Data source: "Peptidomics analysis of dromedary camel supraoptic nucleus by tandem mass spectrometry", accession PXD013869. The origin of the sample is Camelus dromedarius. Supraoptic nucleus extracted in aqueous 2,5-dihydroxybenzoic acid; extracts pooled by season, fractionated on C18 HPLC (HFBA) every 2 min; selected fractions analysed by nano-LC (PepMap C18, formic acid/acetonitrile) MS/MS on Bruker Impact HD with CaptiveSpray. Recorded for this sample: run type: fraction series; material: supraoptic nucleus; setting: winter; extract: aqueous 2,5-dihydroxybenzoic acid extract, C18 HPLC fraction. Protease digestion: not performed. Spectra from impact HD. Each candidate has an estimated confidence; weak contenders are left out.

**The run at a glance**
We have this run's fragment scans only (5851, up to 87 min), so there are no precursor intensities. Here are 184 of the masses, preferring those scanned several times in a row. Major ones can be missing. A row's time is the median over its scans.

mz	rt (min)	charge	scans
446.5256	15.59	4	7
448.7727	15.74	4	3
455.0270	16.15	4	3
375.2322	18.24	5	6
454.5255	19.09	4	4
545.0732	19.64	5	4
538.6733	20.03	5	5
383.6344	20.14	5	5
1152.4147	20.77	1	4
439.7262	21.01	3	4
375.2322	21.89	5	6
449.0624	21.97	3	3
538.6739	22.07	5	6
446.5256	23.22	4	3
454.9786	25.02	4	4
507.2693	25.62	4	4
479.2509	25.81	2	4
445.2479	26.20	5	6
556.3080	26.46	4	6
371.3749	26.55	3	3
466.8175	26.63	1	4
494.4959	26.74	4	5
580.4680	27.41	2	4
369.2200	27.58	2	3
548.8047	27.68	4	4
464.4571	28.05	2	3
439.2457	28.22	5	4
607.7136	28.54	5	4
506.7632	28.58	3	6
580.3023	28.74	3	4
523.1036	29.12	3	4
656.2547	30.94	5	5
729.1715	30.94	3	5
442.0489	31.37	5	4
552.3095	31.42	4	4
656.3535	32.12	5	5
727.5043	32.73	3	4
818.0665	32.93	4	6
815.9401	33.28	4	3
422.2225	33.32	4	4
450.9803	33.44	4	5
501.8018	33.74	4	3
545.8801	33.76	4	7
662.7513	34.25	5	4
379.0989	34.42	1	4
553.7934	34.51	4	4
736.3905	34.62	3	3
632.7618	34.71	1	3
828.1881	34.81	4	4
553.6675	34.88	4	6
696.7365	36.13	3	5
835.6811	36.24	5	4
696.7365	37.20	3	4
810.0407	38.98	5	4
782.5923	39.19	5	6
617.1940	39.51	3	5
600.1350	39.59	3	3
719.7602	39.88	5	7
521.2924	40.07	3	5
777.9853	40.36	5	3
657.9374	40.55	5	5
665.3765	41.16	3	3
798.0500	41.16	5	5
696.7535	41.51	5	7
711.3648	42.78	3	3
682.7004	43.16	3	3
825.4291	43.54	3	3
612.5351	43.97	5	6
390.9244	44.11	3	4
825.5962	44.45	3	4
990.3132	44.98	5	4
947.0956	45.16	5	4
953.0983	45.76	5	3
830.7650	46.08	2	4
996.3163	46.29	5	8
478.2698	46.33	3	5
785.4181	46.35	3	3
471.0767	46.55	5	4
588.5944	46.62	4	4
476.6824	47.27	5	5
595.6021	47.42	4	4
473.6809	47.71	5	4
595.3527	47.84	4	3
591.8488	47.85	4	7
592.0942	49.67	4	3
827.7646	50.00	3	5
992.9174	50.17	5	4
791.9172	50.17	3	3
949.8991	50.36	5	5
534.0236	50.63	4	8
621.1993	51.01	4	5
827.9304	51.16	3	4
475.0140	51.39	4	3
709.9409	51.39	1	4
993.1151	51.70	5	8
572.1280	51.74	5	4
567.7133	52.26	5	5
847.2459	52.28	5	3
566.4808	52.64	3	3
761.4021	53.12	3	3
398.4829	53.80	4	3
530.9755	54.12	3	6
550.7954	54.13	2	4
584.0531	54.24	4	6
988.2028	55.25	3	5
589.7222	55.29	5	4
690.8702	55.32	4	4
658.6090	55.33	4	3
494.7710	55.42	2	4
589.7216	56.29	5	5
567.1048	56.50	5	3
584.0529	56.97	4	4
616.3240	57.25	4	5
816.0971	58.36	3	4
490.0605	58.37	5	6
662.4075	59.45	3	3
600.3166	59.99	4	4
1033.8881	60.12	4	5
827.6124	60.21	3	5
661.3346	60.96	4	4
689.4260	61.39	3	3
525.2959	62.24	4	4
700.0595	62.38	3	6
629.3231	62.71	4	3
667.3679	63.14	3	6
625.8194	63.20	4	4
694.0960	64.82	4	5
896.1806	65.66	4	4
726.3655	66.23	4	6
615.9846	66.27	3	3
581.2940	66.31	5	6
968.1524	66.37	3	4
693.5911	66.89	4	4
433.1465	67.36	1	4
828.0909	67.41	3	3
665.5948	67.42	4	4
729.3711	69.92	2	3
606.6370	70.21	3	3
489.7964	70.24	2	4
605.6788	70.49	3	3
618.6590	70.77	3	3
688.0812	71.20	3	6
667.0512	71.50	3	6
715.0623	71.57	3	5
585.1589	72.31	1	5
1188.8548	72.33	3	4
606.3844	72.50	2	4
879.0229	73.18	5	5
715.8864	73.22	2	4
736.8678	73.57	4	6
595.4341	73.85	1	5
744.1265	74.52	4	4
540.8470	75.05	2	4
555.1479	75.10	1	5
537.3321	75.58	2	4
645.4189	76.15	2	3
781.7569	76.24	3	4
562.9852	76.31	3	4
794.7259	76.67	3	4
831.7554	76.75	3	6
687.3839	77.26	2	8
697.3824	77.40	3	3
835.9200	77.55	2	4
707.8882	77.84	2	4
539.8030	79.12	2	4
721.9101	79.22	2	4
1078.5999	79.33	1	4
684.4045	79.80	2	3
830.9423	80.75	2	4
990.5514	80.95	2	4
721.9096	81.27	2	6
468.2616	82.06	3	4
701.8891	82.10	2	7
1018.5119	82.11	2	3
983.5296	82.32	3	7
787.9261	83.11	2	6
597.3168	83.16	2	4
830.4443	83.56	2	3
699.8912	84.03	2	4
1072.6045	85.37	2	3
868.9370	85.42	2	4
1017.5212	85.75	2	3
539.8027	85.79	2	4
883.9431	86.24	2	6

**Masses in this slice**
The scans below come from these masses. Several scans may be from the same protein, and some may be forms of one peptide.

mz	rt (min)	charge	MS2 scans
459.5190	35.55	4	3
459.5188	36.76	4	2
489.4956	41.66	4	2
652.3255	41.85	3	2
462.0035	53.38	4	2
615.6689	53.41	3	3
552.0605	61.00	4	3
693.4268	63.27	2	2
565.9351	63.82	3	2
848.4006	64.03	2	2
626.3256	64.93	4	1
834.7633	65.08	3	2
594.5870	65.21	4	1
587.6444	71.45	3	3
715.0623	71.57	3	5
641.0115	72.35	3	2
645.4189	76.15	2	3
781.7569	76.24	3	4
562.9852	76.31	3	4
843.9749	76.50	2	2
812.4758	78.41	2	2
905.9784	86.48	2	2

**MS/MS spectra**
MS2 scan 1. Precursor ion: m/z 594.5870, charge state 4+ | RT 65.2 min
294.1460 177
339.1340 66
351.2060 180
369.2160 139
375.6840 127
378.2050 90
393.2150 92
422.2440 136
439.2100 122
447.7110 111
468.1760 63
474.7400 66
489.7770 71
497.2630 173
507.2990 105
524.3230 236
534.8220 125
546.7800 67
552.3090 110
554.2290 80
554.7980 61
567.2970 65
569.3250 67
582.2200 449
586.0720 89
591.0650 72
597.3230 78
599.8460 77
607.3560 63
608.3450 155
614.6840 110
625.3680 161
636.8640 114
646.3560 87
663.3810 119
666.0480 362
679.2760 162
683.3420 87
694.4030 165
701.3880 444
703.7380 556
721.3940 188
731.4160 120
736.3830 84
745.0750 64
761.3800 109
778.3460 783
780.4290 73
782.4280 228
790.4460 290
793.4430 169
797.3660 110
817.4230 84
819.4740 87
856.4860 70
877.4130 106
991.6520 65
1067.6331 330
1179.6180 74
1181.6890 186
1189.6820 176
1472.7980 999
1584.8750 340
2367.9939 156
Candidate: LGGVKVERQTFGEAIKQPGITF (90%)
Fragment ions: 369.2160 internal PGIT; 534.8220 b10^2; 552.3090 y10^2; 599.8460 b11-NH3^2; 608.3450 b11^2; 614.6840 b17^3; 636.8640 b12^2; 666.0480 b19^3; 701.3880 b13^2; 703.7380 b20^3; 790.4460 y7; 793.4430 b15^2; 1472.7980 b14

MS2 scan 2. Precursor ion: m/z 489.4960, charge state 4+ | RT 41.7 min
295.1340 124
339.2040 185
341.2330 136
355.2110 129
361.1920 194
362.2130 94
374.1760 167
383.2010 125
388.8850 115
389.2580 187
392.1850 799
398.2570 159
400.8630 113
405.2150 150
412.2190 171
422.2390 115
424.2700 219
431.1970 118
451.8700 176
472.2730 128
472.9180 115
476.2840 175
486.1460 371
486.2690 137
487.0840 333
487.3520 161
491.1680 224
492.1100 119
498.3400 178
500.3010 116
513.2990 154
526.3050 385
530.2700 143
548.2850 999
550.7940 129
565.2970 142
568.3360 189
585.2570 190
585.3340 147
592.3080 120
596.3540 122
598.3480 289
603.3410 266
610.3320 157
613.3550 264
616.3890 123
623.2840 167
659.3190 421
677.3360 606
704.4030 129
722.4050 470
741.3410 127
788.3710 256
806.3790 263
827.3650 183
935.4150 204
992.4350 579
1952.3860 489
Candidate: NVFLKSHHGEEERPEF (99%)
Fragment ions: 295.1340 y2; 361.1920 b3; 374.1760 y3-H2O; 389.2580 internal FLK; 392.1850 y3; 405.2150 b7-NH3^2; 451.8700 y11^3; 530.2700 y4-H2O; 548.2850 y4; 585.3340 b5-NH3; 659.3190 y5-H2O; 677.3360 y5; 741.3410 y12^2; 788.3710 y6-H2O; 806.3790 y6; 935.4150 y7; 992.4350 y8

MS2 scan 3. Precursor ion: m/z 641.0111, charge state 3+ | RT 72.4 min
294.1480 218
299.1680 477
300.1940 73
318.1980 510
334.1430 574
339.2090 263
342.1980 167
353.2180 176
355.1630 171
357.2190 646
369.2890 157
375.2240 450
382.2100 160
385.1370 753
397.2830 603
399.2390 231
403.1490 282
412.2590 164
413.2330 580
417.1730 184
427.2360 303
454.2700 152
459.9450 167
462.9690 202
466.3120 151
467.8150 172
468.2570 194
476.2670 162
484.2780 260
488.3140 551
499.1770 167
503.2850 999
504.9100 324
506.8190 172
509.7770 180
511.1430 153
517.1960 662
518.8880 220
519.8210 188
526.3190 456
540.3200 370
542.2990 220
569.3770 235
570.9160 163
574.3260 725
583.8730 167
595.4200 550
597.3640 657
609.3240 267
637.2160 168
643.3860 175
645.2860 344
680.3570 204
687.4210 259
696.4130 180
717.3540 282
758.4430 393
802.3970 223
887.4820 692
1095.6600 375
Candidate: DGTENKSKFGANAILGVSL (90%)
Fragment ions: 300.1940 y3-H2O; 318.1980 y3; 357.2190 y4-H2O; 375.2240 y4; 385.1370 b4-H2O; 403.1490 b4; 412.2590 internal NAIL; 488.3140 y5; 499.1770 b5-H2O; 517.1960 b5; 645.2860 b6; 717.3540 b14^2; 802.3970 b16^2

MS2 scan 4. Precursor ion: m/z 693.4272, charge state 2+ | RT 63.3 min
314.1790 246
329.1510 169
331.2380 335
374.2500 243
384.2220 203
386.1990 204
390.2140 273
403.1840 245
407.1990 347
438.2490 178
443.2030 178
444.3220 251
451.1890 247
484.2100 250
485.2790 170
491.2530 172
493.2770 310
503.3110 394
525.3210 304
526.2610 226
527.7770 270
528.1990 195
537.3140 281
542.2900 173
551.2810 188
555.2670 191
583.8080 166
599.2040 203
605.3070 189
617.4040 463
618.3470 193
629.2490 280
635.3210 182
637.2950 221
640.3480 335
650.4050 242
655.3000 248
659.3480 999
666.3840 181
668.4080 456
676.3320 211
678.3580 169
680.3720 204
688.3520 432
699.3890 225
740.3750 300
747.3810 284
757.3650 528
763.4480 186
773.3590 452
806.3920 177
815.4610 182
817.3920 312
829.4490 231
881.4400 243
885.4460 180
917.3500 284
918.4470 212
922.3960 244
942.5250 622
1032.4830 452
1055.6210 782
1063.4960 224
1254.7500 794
Candidate: SSVEKQVALLKAL (35%)
Fragment ions: 331.2380 y3; 403.1840 b4; 444.3220 y4; 485.2790 internal VEKQ; 659.3480 b6; 829.4490 b8; 942.5250 b9; 1055.6210 b10; 1254.7500 b12

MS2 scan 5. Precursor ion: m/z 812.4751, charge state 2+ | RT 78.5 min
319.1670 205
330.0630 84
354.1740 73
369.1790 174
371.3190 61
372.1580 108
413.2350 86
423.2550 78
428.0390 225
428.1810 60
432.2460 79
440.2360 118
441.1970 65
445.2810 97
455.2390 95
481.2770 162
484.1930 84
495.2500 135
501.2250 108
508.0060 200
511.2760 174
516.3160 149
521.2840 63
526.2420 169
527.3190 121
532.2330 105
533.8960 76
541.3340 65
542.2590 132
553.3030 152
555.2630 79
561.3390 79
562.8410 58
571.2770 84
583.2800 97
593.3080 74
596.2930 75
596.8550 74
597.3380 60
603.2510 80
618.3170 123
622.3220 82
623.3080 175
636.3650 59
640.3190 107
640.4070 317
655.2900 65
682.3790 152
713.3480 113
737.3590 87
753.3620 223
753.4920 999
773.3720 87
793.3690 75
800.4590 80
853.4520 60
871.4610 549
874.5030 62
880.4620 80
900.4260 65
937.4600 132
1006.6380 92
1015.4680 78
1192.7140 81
Candidate: LLEGKVLPGVDALSNV (99%)
Fragment ions: 319.1670 y3; 369.1790 internal PGVD; 413.2350 b4; 432.2460 y4; 445.2810 b9-H2O^2; 541.3340 b5; 553.3030 internal PGVDAL; 561.3390 b11^2; 596.8550 b12^2; 597.3380 y12-H2O^2; 618.3170 y6; 640.4070 b6; 753.4920 b7; 853.4520 y9-H2O; 871.4610 y9; 1006.6380 b10; 1192.7140 b12

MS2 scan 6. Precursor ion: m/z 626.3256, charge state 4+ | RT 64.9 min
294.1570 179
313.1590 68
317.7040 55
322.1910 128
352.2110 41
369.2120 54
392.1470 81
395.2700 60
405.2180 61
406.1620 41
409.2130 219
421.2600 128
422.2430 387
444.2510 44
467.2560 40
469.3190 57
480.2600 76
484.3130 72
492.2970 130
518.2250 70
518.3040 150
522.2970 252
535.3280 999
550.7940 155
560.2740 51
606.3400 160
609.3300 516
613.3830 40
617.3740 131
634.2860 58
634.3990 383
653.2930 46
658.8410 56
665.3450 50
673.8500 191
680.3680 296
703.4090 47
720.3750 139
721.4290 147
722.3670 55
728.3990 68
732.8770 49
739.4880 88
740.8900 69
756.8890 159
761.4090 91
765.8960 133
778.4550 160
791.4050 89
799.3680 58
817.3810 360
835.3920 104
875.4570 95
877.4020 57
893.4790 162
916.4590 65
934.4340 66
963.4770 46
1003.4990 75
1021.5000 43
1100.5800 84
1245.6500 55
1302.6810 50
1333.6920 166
Candidate: IHAVANNQDKLEFEDGSVLKQF (99%)
Fragment ions: 317.7040 y5^2; 322.1910 b3; 352.2110 y6-H2O^2; 392.1470 internal FED; 405.2180 y3-NH3; 406.1620 internal EFE; 421.2600 b4; 422.2430 y3; 469.3190 internal VLKQ; 492.2970 b5; 518.3040 y4-NH3; 535.3280 y4; 606.3400 b6; 617.3740 y5-NH3; 634.3990 y5; 658.8410 b12-NH3^2; 703.4090 y6-H2O; 720.3750 b7; 721.4290 y6; 740.8900 b13^2; 761.4090 y13-H2O^2; 778.4550 y7; 875.4570 y8-H2O; 893.4790 y8; 963.4770 b9; 1333.6920 b12

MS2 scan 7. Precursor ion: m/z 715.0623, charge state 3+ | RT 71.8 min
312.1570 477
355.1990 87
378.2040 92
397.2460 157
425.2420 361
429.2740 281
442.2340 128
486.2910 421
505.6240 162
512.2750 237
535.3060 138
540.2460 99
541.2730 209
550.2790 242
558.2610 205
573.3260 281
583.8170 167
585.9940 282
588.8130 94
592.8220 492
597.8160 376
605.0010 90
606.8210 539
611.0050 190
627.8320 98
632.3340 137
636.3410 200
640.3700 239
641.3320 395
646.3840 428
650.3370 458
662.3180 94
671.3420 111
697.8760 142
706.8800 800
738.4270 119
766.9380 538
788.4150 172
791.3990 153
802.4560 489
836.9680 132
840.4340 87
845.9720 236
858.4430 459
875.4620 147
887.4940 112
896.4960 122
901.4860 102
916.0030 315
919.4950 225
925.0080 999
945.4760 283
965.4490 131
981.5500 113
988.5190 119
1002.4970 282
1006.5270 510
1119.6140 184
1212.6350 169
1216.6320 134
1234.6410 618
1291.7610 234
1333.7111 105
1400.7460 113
Candidate: LYTAKGLFRAAVPSGASTGIY (90%)
Fragment ions: 355.1990 internal AVPS; 378.2040 b3; 646.3840 b12^2; 738.4270 b14^2; 766.9380 b15^2; 802.4560 b16^2; 836.9680 b17-H2O^2; 845.9720 b17^2; 887.4940 b18-H2O^2; 896.4960 b18^2; 916.0030 b19-H2O^2; 925.0080 b19^2; 981.5500 b20^2; 1291.7610 b12

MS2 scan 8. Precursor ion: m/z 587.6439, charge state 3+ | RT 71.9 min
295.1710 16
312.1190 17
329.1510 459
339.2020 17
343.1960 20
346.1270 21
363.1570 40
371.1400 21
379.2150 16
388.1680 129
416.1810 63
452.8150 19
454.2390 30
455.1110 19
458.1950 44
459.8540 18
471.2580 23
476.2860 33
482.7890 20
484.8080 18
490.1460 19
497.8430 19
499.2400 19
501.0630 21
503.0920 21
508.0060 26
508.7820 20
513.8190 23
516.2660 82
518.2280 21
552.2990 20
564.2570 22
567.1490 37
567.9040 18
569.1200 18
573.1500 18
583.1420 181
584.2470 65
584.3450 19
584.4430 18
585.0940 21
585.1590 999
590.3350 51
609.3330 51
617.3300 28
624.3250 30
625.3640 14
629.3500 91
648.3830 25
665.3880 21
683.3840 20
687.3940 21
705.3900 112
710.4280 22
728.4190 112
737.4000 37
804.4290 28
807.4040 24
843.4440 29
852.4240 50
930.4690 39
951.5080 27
Candidate: MQQKLVDKNIFSFY (98%)
Fragment ions: 329.1510 y2; 371.1400 b3-NH3; 388.1680 b3; 416.1810 y3; 471.2580 internal DKNI; 499.2400 b4-NH3; 516.2660 b4; 629.3500 b5; 728.4190 b6; 843.4440 b7

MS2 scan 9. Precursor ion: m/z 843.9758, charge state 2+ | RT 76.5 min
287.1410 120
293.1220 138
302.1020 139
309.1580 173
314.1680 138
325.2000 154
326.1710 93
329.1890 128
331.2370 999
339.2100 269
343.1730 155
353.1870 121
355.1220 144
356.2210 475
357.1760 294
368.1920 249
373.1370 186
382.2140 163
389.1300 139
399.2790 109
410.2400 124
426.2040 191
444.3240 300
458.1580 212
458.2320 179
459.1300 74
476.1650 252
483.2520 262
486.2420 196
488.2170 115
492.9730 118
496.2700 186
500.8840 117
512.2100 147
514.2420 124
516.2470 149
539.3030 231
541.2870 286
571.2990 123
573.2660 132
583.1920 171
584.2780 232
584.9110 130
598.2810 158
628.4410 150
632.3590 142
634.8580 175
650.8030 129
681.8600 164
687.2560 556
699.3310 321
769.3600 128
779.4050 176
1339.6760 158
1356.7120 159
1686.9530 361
Candidate: DADSSVEKQVALLKAL (90%)
Fragment ions: 302.1020 b3; 331.2370 y3; 389.1300 b4; 444.3240 y4; 458.1580 b5-H2O; 476.1650 b5; 628.4410 y6; 1339.6760 b13-NH3; 1356.7120 b13

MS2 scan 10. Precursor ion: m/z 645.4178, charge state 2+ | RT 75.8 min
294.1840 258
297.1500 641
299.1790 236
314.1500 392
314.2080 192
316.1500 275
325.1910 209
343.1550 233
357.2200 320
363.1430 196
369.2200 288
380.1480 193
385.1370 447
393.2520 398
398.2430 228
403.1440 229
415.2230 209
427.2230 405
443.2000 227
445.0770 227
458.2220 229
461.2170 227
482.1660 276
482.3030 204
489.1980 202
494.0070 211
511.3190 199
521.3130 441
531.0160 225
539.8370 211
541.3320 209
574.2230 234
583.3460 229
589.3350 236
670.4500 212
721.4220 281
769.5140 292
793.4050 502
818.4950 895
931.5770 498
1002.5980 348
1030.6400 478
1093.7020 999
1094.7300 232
Candidate: VPPVQVSPLIKL (98%)
Fragment ions: 294.1840 b3; 325.1910 internal PVQ; 393.2520 b4; 521.3130 b5; 670.4500 y6; 769.5140 y7; 1030.6400 b10; 1093.7020 y10

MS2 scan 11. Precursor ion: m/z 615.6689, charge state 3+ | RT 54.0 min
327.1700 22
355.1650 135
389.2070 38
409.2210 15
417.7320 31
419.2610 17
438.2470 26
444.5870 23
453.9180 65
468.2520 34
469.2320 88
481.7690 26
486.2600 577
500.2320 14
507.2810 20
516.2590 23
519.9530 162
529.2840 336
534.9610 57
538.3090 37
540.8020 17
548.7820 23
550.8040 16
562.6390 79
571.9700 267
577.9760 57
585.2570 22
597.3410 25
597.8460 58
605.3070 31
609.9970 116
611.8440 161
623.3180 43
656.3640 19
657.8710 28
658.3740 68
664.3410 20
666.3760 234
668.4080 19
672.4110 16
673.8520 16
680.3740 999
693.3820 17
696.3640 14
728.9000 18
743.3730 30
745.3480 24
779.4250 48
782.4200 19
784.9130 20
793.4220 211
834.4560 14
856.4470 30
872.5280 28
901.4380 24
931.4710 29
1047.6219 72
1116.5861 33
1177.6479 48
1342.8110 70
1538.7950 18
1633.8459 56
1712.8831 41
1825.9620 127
Candidate: VRTGTYRQLFHPEQL (99%)
Fragment ions: 355.1650 internal PEQ; 389.2070 y3; 409.2210 b7-NH3^2; 417.7320 b7^2; 468.2520 y4-H2O; 469.2320 y4-NH3; 481.7690 b8^2; 486.2600 y4; 538.3090 b9^2; 605.3070 y5-H2O; 609.9970 p-NH3^3; 611.8440 b10^2; 623.3180 y5; 680.3740 b11^2; 728.9000 b12^2; 784.9130 b13-NH3^2; 793.4220 b13^2

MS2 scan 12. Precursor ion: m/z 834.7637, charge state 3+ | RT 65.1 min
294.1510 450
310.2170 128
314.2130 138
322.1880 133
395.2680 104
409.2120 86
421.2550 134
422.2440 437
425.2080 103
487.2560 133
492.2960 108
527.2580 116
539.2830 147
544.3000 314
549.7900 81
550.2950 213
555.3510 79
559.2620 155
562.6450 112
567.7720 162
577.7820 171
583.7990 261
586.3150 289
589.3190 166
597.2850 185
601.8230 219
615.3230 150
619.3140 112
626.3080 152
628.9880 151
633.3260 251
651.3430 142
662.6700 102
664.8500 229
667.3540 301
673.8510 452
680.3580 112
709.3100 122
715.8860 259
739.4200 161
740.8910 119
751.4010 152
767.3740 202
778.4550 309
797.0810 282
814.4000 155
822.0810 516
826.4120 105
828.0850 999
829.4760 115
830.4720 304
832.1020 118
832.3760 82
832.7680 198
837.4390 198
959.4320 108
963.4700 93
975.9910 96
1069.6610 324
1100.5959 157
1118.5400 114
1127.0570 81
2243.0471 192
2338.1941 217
The same neutral mass as scan 6, in a different charge state and at about the same time. The peaks in common include that scan's b3, b4, b5, b9, b13^2, y3 and y7.
Candidate: IHAVANNQDKLEFEDGSVLKQF (90%)
Fragment ions: 294.1510 y2; 322.1880 b3; 421.2550 b4; 422.2440 y3; 492.2960 b5; 589.3190 b6-NH3; 667.3540 b12^2; 740.8910 b13^2; 778.4550 y7; 963.4700 b9

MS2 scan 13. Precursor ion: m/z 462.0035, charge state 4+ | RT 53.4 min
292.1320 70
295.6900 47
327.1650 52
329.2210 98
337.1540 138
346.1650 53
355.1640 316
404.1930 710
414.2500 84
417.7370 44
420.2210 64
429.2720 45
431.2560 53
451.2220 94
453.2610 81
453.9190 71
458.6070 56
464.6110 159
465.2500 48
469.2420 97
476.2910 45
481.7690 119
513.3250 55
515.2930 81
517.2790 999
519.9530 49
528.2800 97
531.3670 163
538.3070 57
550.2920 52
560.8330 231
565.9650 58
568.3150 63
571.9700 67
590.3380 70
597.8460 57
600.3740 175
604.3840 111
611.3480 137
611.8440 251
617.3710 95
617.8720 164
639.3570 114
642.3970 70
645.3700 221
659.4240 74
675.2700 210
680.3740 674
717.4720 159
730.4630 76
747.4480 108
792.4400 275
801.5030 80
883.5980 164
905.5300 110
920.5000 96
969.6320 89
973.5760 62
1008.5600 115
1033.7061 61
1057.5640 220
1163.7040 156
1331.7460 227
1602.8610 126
The same neutral mass as scan 11, in a different charge state. Shared peaks include scan 11's b7^2, b8^2, b9^2, b10^2 and b11^2.
Candidate: VRTGTYRQLFHPEQL (99%)
Fragment ions: 414.2500 b4; 417.7370 b7^2; 453.9190 b11^3; 481.7690 b8^2; 515.2930 b5; 538.3070 b9^2; 571.9700 b14^3; 611.8440 b10^2; 680.3740 b11^2

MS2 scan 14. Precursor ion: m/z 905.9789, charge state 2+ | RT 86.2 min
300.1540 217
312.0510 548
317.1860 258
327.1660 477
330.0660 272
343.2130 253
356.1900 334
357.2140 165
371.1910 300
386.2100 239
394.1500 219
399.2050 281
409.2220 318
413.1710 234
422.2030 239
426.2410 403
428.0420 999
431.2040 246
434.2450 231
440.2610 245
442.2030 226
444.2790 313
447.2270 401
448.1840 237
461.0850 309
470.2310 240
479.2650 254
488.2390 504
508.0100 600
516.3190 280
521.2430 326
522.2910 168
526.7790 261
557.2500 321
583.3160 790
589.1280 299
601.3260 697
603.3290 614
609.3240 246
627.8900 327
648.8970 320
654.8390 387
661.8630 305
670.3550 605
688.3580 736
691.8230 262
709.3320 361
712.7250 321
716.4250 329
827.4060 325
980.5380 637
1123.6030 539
Candidate: PTTTSLSPFYLRPPSF (90%)
Fragment ions: 300.1540 b3; 447.2270 y4; 470.2310 b5-H2O; 488.2390 b5; 583.3160 b6-H2O; 601.3260 b6; 603.3290 y5; 688.3580 b7; 1123.6030 y9

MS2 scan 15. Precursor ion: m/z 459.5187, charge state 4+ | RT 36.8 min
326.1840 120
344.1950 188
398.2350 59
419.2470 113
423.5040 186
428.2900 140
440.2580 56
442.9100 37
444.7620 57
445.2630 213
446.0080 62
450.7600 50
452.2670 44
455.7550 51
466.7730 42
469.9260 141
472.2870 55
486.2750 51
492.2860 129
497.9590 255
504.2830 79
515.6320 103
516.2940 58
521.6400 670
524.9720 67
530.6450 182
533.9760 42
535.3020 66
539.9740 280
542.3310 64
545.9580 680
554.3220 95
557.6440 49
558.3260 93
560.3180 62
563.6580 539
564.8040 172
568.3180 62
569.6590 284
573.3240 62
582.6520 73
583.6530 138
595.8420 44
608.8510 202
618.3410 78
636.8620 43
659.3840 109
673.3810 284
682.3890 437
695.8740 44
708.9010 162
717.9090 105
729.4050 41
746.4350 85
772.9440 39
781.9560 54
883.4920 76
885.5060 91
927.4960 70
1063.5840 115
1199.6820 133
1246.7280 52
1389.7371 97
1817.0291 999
Candidate: GSKAKFAGRSFRNPLAK (99%)
Fragment ions: 326.1840 b4-H2O; 344.1950 b4; 423.5040 y15^4; 428.2900 y4; 445.2630 y16^4; 452.2670 b9^2; 466.7730 y8^2; 469.9260 b13^3; 472.2870 b5; 497.9590 y13^3; 521.6400 y14^3; 539.9740 b15^3; 542.3310 y5; 560.3180 b11-H2O^2; 563.6580 b16^3; 608.8510 y11^2; 673.3810 y12-H2O^2; 682.3890 y12^2; 695.8740 b13-NH3^2; 729.4050 b8-H2O; 746.4350 y13^2; 772.9440 y14-H2O^2; 781.9560 y14^2; 885.5060 b9-H2O; 1199.6820 y11-NH3; 1389.7371 b13-H2O

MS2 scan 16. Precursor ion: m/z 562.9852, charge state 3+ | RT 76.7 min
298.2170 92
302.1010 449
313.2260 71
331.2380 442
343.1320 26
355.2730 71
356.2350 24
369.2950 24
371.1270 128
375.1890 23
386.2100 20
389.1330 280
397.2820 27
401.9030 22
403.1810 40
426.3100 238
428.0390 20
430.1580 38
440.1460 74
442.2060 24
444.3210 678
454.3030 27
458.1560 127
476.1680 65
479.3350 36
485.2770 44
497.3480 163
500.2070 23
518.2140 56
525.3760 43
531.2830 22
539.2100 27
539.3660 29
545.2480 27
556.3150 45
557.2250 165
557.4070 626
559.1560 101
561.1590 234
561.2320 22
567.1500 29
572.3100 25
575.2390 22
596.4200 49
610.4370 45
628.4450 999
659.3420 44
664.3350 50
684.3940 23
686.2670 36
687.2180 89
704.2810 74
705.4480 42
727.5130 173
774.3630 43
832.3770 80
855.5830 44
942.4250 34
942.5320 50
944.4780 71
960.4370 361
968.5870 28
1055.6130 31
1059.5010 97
Same neutral mass as scan 9, at another charge and at about the same time. Recurring here: that scan's b3, b4, b5, y3, y4 and y6.
Candidate: DADSSVEKQVALLKAL (99%)
Fragment ions: 298.2170 internal ALL; 302.1010 b3; 313.2260 y3-H2O; 331.2380 y3; 355.2730 internal LLK; 356.2350 internal KQV; 371.1270 b4-H2O; 386.2100 internal EKQ; 389.1330 b4; 397.2820 internal VALL; 426.3100 y4-H2O; 444.3210 y4; 458.1560 b5-H2O; 476.1680 b5; 485.2770 internal VEKQ; 557.2250 b6-H2O; 557.4070 y5; 575.2390 b6; 628.4450 y6; 686.2670 b7-H2O; 704.2810 b7; 727.5130 y7; 832.3770 b8; 855.5830 y8; 942.4250 b9-H2O; 960.4370 b9; 1059.5010 b10

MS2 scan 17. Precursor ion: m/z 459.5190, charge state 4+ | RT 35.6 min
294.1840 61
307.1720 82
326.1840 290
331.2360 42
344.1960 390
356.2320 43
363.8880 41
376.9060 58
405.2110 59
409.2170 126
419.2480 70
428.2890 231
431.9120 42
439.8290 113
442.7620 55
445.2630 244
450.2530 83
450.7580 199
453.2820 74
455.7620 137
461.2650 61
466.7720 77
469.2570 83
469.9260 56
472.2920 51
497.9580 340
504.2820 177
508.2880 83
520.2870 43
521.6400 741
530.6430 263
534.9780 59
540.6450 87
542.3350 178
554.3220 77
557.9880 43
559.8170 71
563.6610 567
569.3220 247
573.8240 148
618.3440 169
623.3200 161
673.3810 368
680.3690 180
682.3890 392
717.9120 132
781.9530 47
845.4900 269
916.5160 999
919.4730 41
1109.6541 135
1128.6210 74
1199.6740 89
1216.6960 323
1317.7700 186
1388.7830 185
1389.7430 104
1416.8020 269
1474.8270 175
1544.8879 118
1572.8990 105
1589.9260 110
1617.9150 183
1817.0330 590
Same precursor as scan 15. Shared peaks include that scan's y4, y5, y8^2, y12^2, y13^3, y14^2, y14^3 and y16^4.
Candidate: GSKAKFAGRSFRNPLAK (99%)
Fragment ions: 326.1840 b4-H2O; 331.2360 y3; 344.1960 b4; 428.2890 y4; 431.9120 b12^3; 445.2630 y16^4; 466.7720 y8^2; 469.9260 b13^3; 472.2920 b5; 497.9580 y13^3; 521.6400 y14^3; 542.3350 y5; 563.6610 b16^3; 569.3220 b11^2; 673.3810 y12-H2O^2; 682.3890 y12^2; 781.9530 y14^2; 845.4900 y7; 1128.6210 y10-NH3; 1199.6740 y11-NH3; 1216.6960 y11; 1389.7430 b13-H2O; 1474.8270 y13-NH3; 1544.8879 y14-H2O; 1617.9150 b15

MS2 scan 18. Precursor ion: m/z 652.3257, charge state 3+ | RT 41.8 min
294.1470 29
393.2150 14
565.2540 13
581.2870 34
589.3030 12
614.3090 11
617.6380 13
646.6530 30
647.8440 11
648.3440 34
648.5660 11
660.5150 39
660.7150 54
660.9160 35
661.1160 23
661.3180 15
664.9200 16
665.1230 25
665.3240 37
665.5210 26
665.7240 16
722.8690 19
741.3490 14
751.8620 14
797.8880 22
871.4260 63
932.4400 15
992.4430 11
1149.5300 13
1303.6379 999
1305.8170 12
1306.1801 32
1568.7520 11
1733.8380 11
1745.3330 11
Candidate: NVFLKSHHGEEERPEF (90%)
Fragment ions: 565.2540 y9^2; 581.2870 y14^3; 614.3090 y15^3; 646.6530 p-NH3^3; 741.3490 y12^2; 797.8880 y13^2; 871.4260 y14^2; 992.4430 y8

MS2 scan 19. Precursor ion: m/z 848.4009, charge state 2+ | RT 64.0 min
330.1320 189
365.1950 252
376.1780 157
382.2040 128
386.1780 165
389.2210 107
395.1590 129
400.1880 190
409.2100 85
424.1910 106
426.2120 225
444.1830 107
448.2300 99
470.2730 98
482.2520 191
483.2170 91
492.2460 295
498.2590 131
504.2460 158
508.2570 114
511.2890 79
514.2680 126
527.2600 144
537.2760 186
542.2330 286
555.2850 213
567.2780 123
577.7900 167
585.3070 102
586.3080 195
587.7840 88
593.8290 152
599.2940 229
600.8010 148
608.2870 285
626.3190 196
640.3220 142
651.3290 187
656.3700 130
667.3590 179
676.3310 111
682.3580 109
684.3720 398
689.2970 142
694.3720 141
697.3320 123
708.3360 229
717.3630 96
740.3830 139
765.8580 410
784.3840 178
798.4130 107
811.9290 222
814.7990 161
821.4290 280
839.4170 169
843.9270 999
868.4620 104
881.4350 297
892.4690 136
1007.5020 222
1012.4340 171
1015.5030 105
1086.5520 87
Candidate: AANEKAVHADFFNDF (99%)
Fragment ions: 395.1590 y3; 504.2460 b10^2; 514.2680 b5; 542.2330 y4; 567.2780 b6-H2O; 577.7900 b11^2; 585.3070 b6; 651.3290 b12^2; 667.3590 b7-NH3; 684.3720 b7; 689.2970 y5; 708.3360 b13^2; 765.8580 b14^2; 821.4290 b8; 892.4690 b9; 1007.5020 b10; 1012.4340 y8

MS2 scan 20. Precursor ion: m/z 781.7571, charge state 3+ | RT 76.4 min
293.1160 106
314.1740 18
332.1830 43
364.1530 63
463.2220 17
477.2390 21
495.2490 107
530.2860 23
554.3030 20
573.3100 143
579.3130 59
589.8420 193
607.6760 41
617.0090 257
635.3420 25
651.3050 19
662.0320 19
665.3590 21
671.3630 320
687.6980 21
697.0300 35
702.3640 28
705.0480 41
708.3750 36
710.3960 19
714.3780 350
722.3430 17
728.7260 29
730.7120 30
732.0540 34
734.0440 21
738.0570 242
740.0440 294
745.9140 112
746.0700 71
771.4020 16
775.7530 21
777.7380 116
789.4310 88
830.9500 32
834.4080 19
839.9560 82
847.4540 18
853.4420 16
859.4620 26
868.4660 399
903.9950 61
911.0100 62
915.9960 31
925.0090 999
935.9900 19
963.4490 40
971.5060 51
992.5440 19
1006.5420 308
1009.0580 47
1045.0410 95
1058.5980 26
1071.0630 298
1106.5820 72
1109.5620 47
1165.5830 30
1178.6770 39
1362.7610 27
Candidate: YTAKGLFRAAVPSGASTGIYEAL (99%)
Fragment ions: 293.1160 internal YE; 314.1740 y3-H2O; 332.1830 y3; 364.1530 internal YEA; 463.2220 internal GIYE; 477.2390 y4-H2O; 495.2490 y4; 589.8420 b11^2; 665.3590 y6; 710.3960 b14^2; 745.9140 b15^2; 775.7530 p-H2O^3; 789.4310 b16^2; 830.9500 b17-H2O^2; 839.9560 b17^2; 853.4420 y8; 859.4620 b18-H2O^2; 868.4660 b18^2; 915.9960 b19-H2O^2; 925.0090 b19^2; 1006.5420 b20^2; 1071.0630 b21^2; 1106.5820 b22^2; 1165.5830 y12; 1178.6770 b11; 1362.7610 b13

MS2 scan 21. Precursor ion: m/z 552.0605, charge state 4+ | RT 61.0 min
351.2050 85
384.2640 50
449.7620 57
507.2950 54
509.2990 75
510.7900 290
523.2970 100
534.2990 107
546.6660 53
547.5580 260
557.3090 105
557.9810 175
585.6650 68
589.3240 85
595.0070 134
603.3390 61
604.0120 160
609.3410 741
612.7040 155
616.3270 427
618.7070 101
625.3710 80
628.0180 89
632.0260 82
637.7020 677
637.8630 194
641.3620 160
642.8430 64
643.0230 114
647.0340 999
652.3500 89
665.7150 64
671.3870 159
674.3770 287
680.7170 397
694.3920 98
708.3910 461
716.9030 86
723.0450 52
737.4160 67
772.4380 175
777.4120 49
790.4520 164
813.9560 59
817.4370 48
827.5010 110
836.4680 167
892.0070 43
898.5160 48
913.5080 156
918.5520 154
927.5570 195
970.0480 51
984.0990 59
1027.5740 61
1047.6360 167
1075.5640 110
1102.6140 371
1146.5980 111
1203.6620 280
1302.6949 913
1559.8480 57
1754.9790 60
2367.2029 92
Compared with scan 1, this peptide measures about 170.11 Da lighter. Shared peaks include scan 1's y7. Moved by the same mass, divided by the ion's charge: that scan's b10^2 to 449.7620 (b8^2 here), b11^2 to 523.2970 (b9^2 here), b13^2 to 616.3270 (b11^2 here), b14 to 1302.6949 (b12 here), b15^2 to 708.3910 (b13^2 here).
Candidate: GVKVERQTFGEAIKQPGITF (99%)
Fragment ions: 384.2640 b4; 449.7620 b8^2; 523.2970 b9^2; 534.2990 y5; 547.5580 p-H2O^4; 557.9810 b15^3; 609.3410 b17^3; 616.3270 b11^2; 642.8430 b12-H2O^2; 647.0340 b18^3; 680.7170 b19^3; 708.3910 b13^2; 772.4380 b14^2; 790.4520 y7; 836.4680 b15^2; 898.5160 b8; 913.5080 b17^2; 970.0480 b18^2; 1027.5740 b9-H2O; 1102.6140 b10; 1302.6949 b12

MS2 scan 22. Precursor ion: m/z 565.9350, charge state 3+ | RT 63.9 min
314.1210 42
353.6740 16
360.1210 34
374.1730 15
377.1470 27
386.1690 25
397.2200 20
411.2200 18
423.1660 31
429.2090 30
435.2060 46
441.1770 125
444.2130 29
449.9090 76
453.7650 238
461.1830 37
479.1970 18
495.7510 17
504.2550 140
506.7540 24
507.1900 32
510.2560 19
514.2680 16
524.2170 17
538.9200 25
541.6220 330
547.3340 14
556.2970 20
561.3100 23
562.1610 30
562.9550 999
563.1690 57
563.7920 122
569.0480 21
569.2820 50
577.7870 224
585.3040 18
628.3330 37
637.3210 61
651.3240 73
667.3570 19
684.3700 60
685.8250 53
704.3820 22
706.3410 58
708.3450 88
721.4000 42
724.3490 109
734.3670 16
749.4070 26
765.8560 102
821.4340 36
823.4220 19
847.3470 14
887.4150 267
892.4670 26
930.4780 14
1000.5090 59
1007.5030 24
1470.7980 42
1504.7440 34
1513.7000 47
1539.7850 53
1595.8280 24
Same neutral mass as scan 19, at another charge and at about the same time. The peaks in common include that scan's b8, b9, b10, b10^2, b11^2, b12^2, b13^2 and b14^2.
Candidate: AANEKAVHADFFNDF (99%)
Fragment ions: 377.1470 y3-H2O; 386.1690 b4; 411.2200 b8^2; 504.2550 b10^2; 514.2680 b5; 524.2170 y4-H2O; 569.2820 b11-NH3^2; 577.7870 b11^2; 585.3040 b6; 651.3240 b12^2; 667.3570 b7-NH3; 684.3700 b7; 708.3450 b13^2; 765.8560 b14^2; 821.4340 b8; 892.4670 b9; 1007.5030 b10; 1513.7000 b14-NH3

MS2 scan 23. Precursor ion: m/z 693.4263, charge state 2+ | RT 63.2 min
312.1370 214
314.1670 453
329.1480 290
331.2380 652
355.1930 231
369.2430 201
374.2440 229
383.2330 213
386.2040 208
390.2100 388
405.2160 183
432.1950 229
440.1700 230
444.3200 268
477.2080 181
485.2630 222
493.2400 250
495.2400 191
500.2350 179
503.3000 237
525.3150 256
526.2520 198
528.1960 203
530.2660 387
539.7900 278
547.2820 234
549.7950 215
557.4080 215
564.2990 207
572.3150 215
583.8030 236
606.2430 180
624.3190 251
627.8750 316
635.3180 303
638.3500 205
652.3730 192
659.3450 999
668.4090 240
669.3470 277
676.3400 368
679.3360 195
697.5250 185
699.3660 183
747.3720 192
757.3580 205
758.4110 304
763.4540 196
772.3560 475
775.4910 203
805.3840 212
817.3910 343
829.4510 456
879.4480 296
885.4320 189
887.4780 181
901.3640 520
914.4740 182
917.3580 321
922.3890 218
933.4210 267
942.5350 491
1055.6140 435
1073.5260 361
Compared with scan 16, the neutral mass is about 301.10 Da lighter. Recurring here: that scan's y3, y4 and y5. Moved by the same mass: scan 16's b9 to 659.3450 (b6 here), b10 to 758.4110 (b7 here).
Candidate: SSVEKQVALLKAL (80%)
Fragment ions: 331.2380 y3; 386.2040 internal EKQ; 444.3200 y4; 557.4080 y5; 627.8750 b12^2; 659.3450 b6; 758.4110 b7; 829.4510 b8; 942.5350 b9; 1055.6140 b10

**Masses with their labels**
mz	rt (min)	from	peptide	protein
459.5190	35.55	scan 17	GSKAKFAGRSFRNPLAK	Enolase (A0A5N4DC45)
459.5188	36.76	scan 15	GSKAKFAGRSFRNPLAK	Enolase (A0A5N4DC45)
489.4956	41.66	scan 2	NVFLKSHHGEEERPEF	Cytochrome c oxidase subunit (A0A5N4C8C2)
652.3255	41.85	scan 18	NVFLKSHHGEEERPEF	Cytochrome c oxidase subunit (A0A5N4C8C2)
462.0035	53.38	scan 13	VRTGTYRQLFHPEQL	Tubulin alpha chain (A0A5N4DF99)
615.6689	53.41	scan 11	VRTGTYRQLFHPEQL	Tubulin alpha chain (A0A5N4DF99)
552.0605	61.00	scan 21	GVKVERQTFGEAIKQPGITF	Cathepsin D (A0A5N4BY99)
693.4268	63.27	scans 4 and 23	SSVEKQVALLKAL (uncertain)	Protachykinin-1 (A0A5N4E050), if the peptide is right
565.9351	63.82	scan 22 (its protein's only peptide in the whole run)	AANEKAVHADFFNDF	COP9 signalosome complex subunit 9 (A0A5N4E798) (rests on one peptide)
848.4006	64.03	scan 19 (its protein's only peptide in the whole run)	AANEKAVHADFFNDF	COP9 signalosome complex subunit 9 (A0A5N4E798) (rests on one peptide)
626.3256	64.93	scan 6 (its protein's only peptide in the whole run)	IHAVANNQDKLEFEDGSVLKQF	Ubiquitin carboxyl-terminal hydrolase (A0A5N4EGQ9) (rests on one peptide)
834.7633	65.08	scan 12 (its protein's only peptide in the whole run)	IHAVANNQDKLEFEDGSVLKQF	Ubiquitin carboxyl-terminal hydrolase (A0A5N4EGQ9) (rests on one peptide)
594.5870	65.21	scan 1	LGGVKVERQTFGEAIKQPGITF	Cathepsin D (A0A5N4BY99)
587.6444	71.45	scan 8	MQQKLVDKNIFSFY	Cathepsin D (A0A5N4BY99)
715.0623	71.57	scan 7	LYTAKGLFRAAVPSGASTGIY	Enolase (A0A5N4DC45)
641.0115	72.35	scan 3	DGTENKSKFGANAILGVSL	Enolase (A0A5N4DC45)
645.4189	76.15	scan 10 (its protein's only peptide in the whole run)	VPPVQVSPLIKL	ATP synthase F(0) complex subunit e, mitochondrial (A0A5N4EFB2) (rests on one peptide)
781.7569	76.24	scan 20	YTAKGLFRAAVPSGASTGIYEAL	Enolase (A0A5N4DC45)
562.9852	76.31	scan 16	DADSSVEKQVALLKAL	Protachykinin-1 (A0A5N4E050)
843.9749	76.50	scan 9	DADSSVEKQVALLKAL	Protachykinin-1 (A0A5N4E050)
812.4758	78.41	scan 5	LLEGKVLPGVDALSNV	Phosphoglycerate kinase (A0A5N4C286)
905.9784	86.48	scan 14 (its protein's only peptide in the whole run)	PTTTSLSPFYLRPPSF	Alpha-crystallin B chain (A0A5N4C7R6) (rests on one peptide)

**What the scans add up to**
- Scans 1, 8 and 21: 3 peptides of Cathepsin D (Cadr_000030493, A0A5N4BY99). These scans cover residues 167-188 and 217-230 of its 410 residues.
- Scans 3, 7, 15, 17 and 20: 4 peptides of Enolase (Cadr_000013178, A0A5N4DC45). These scans cover residues 34-57, 108-126 and 428-444 of its 444 residues.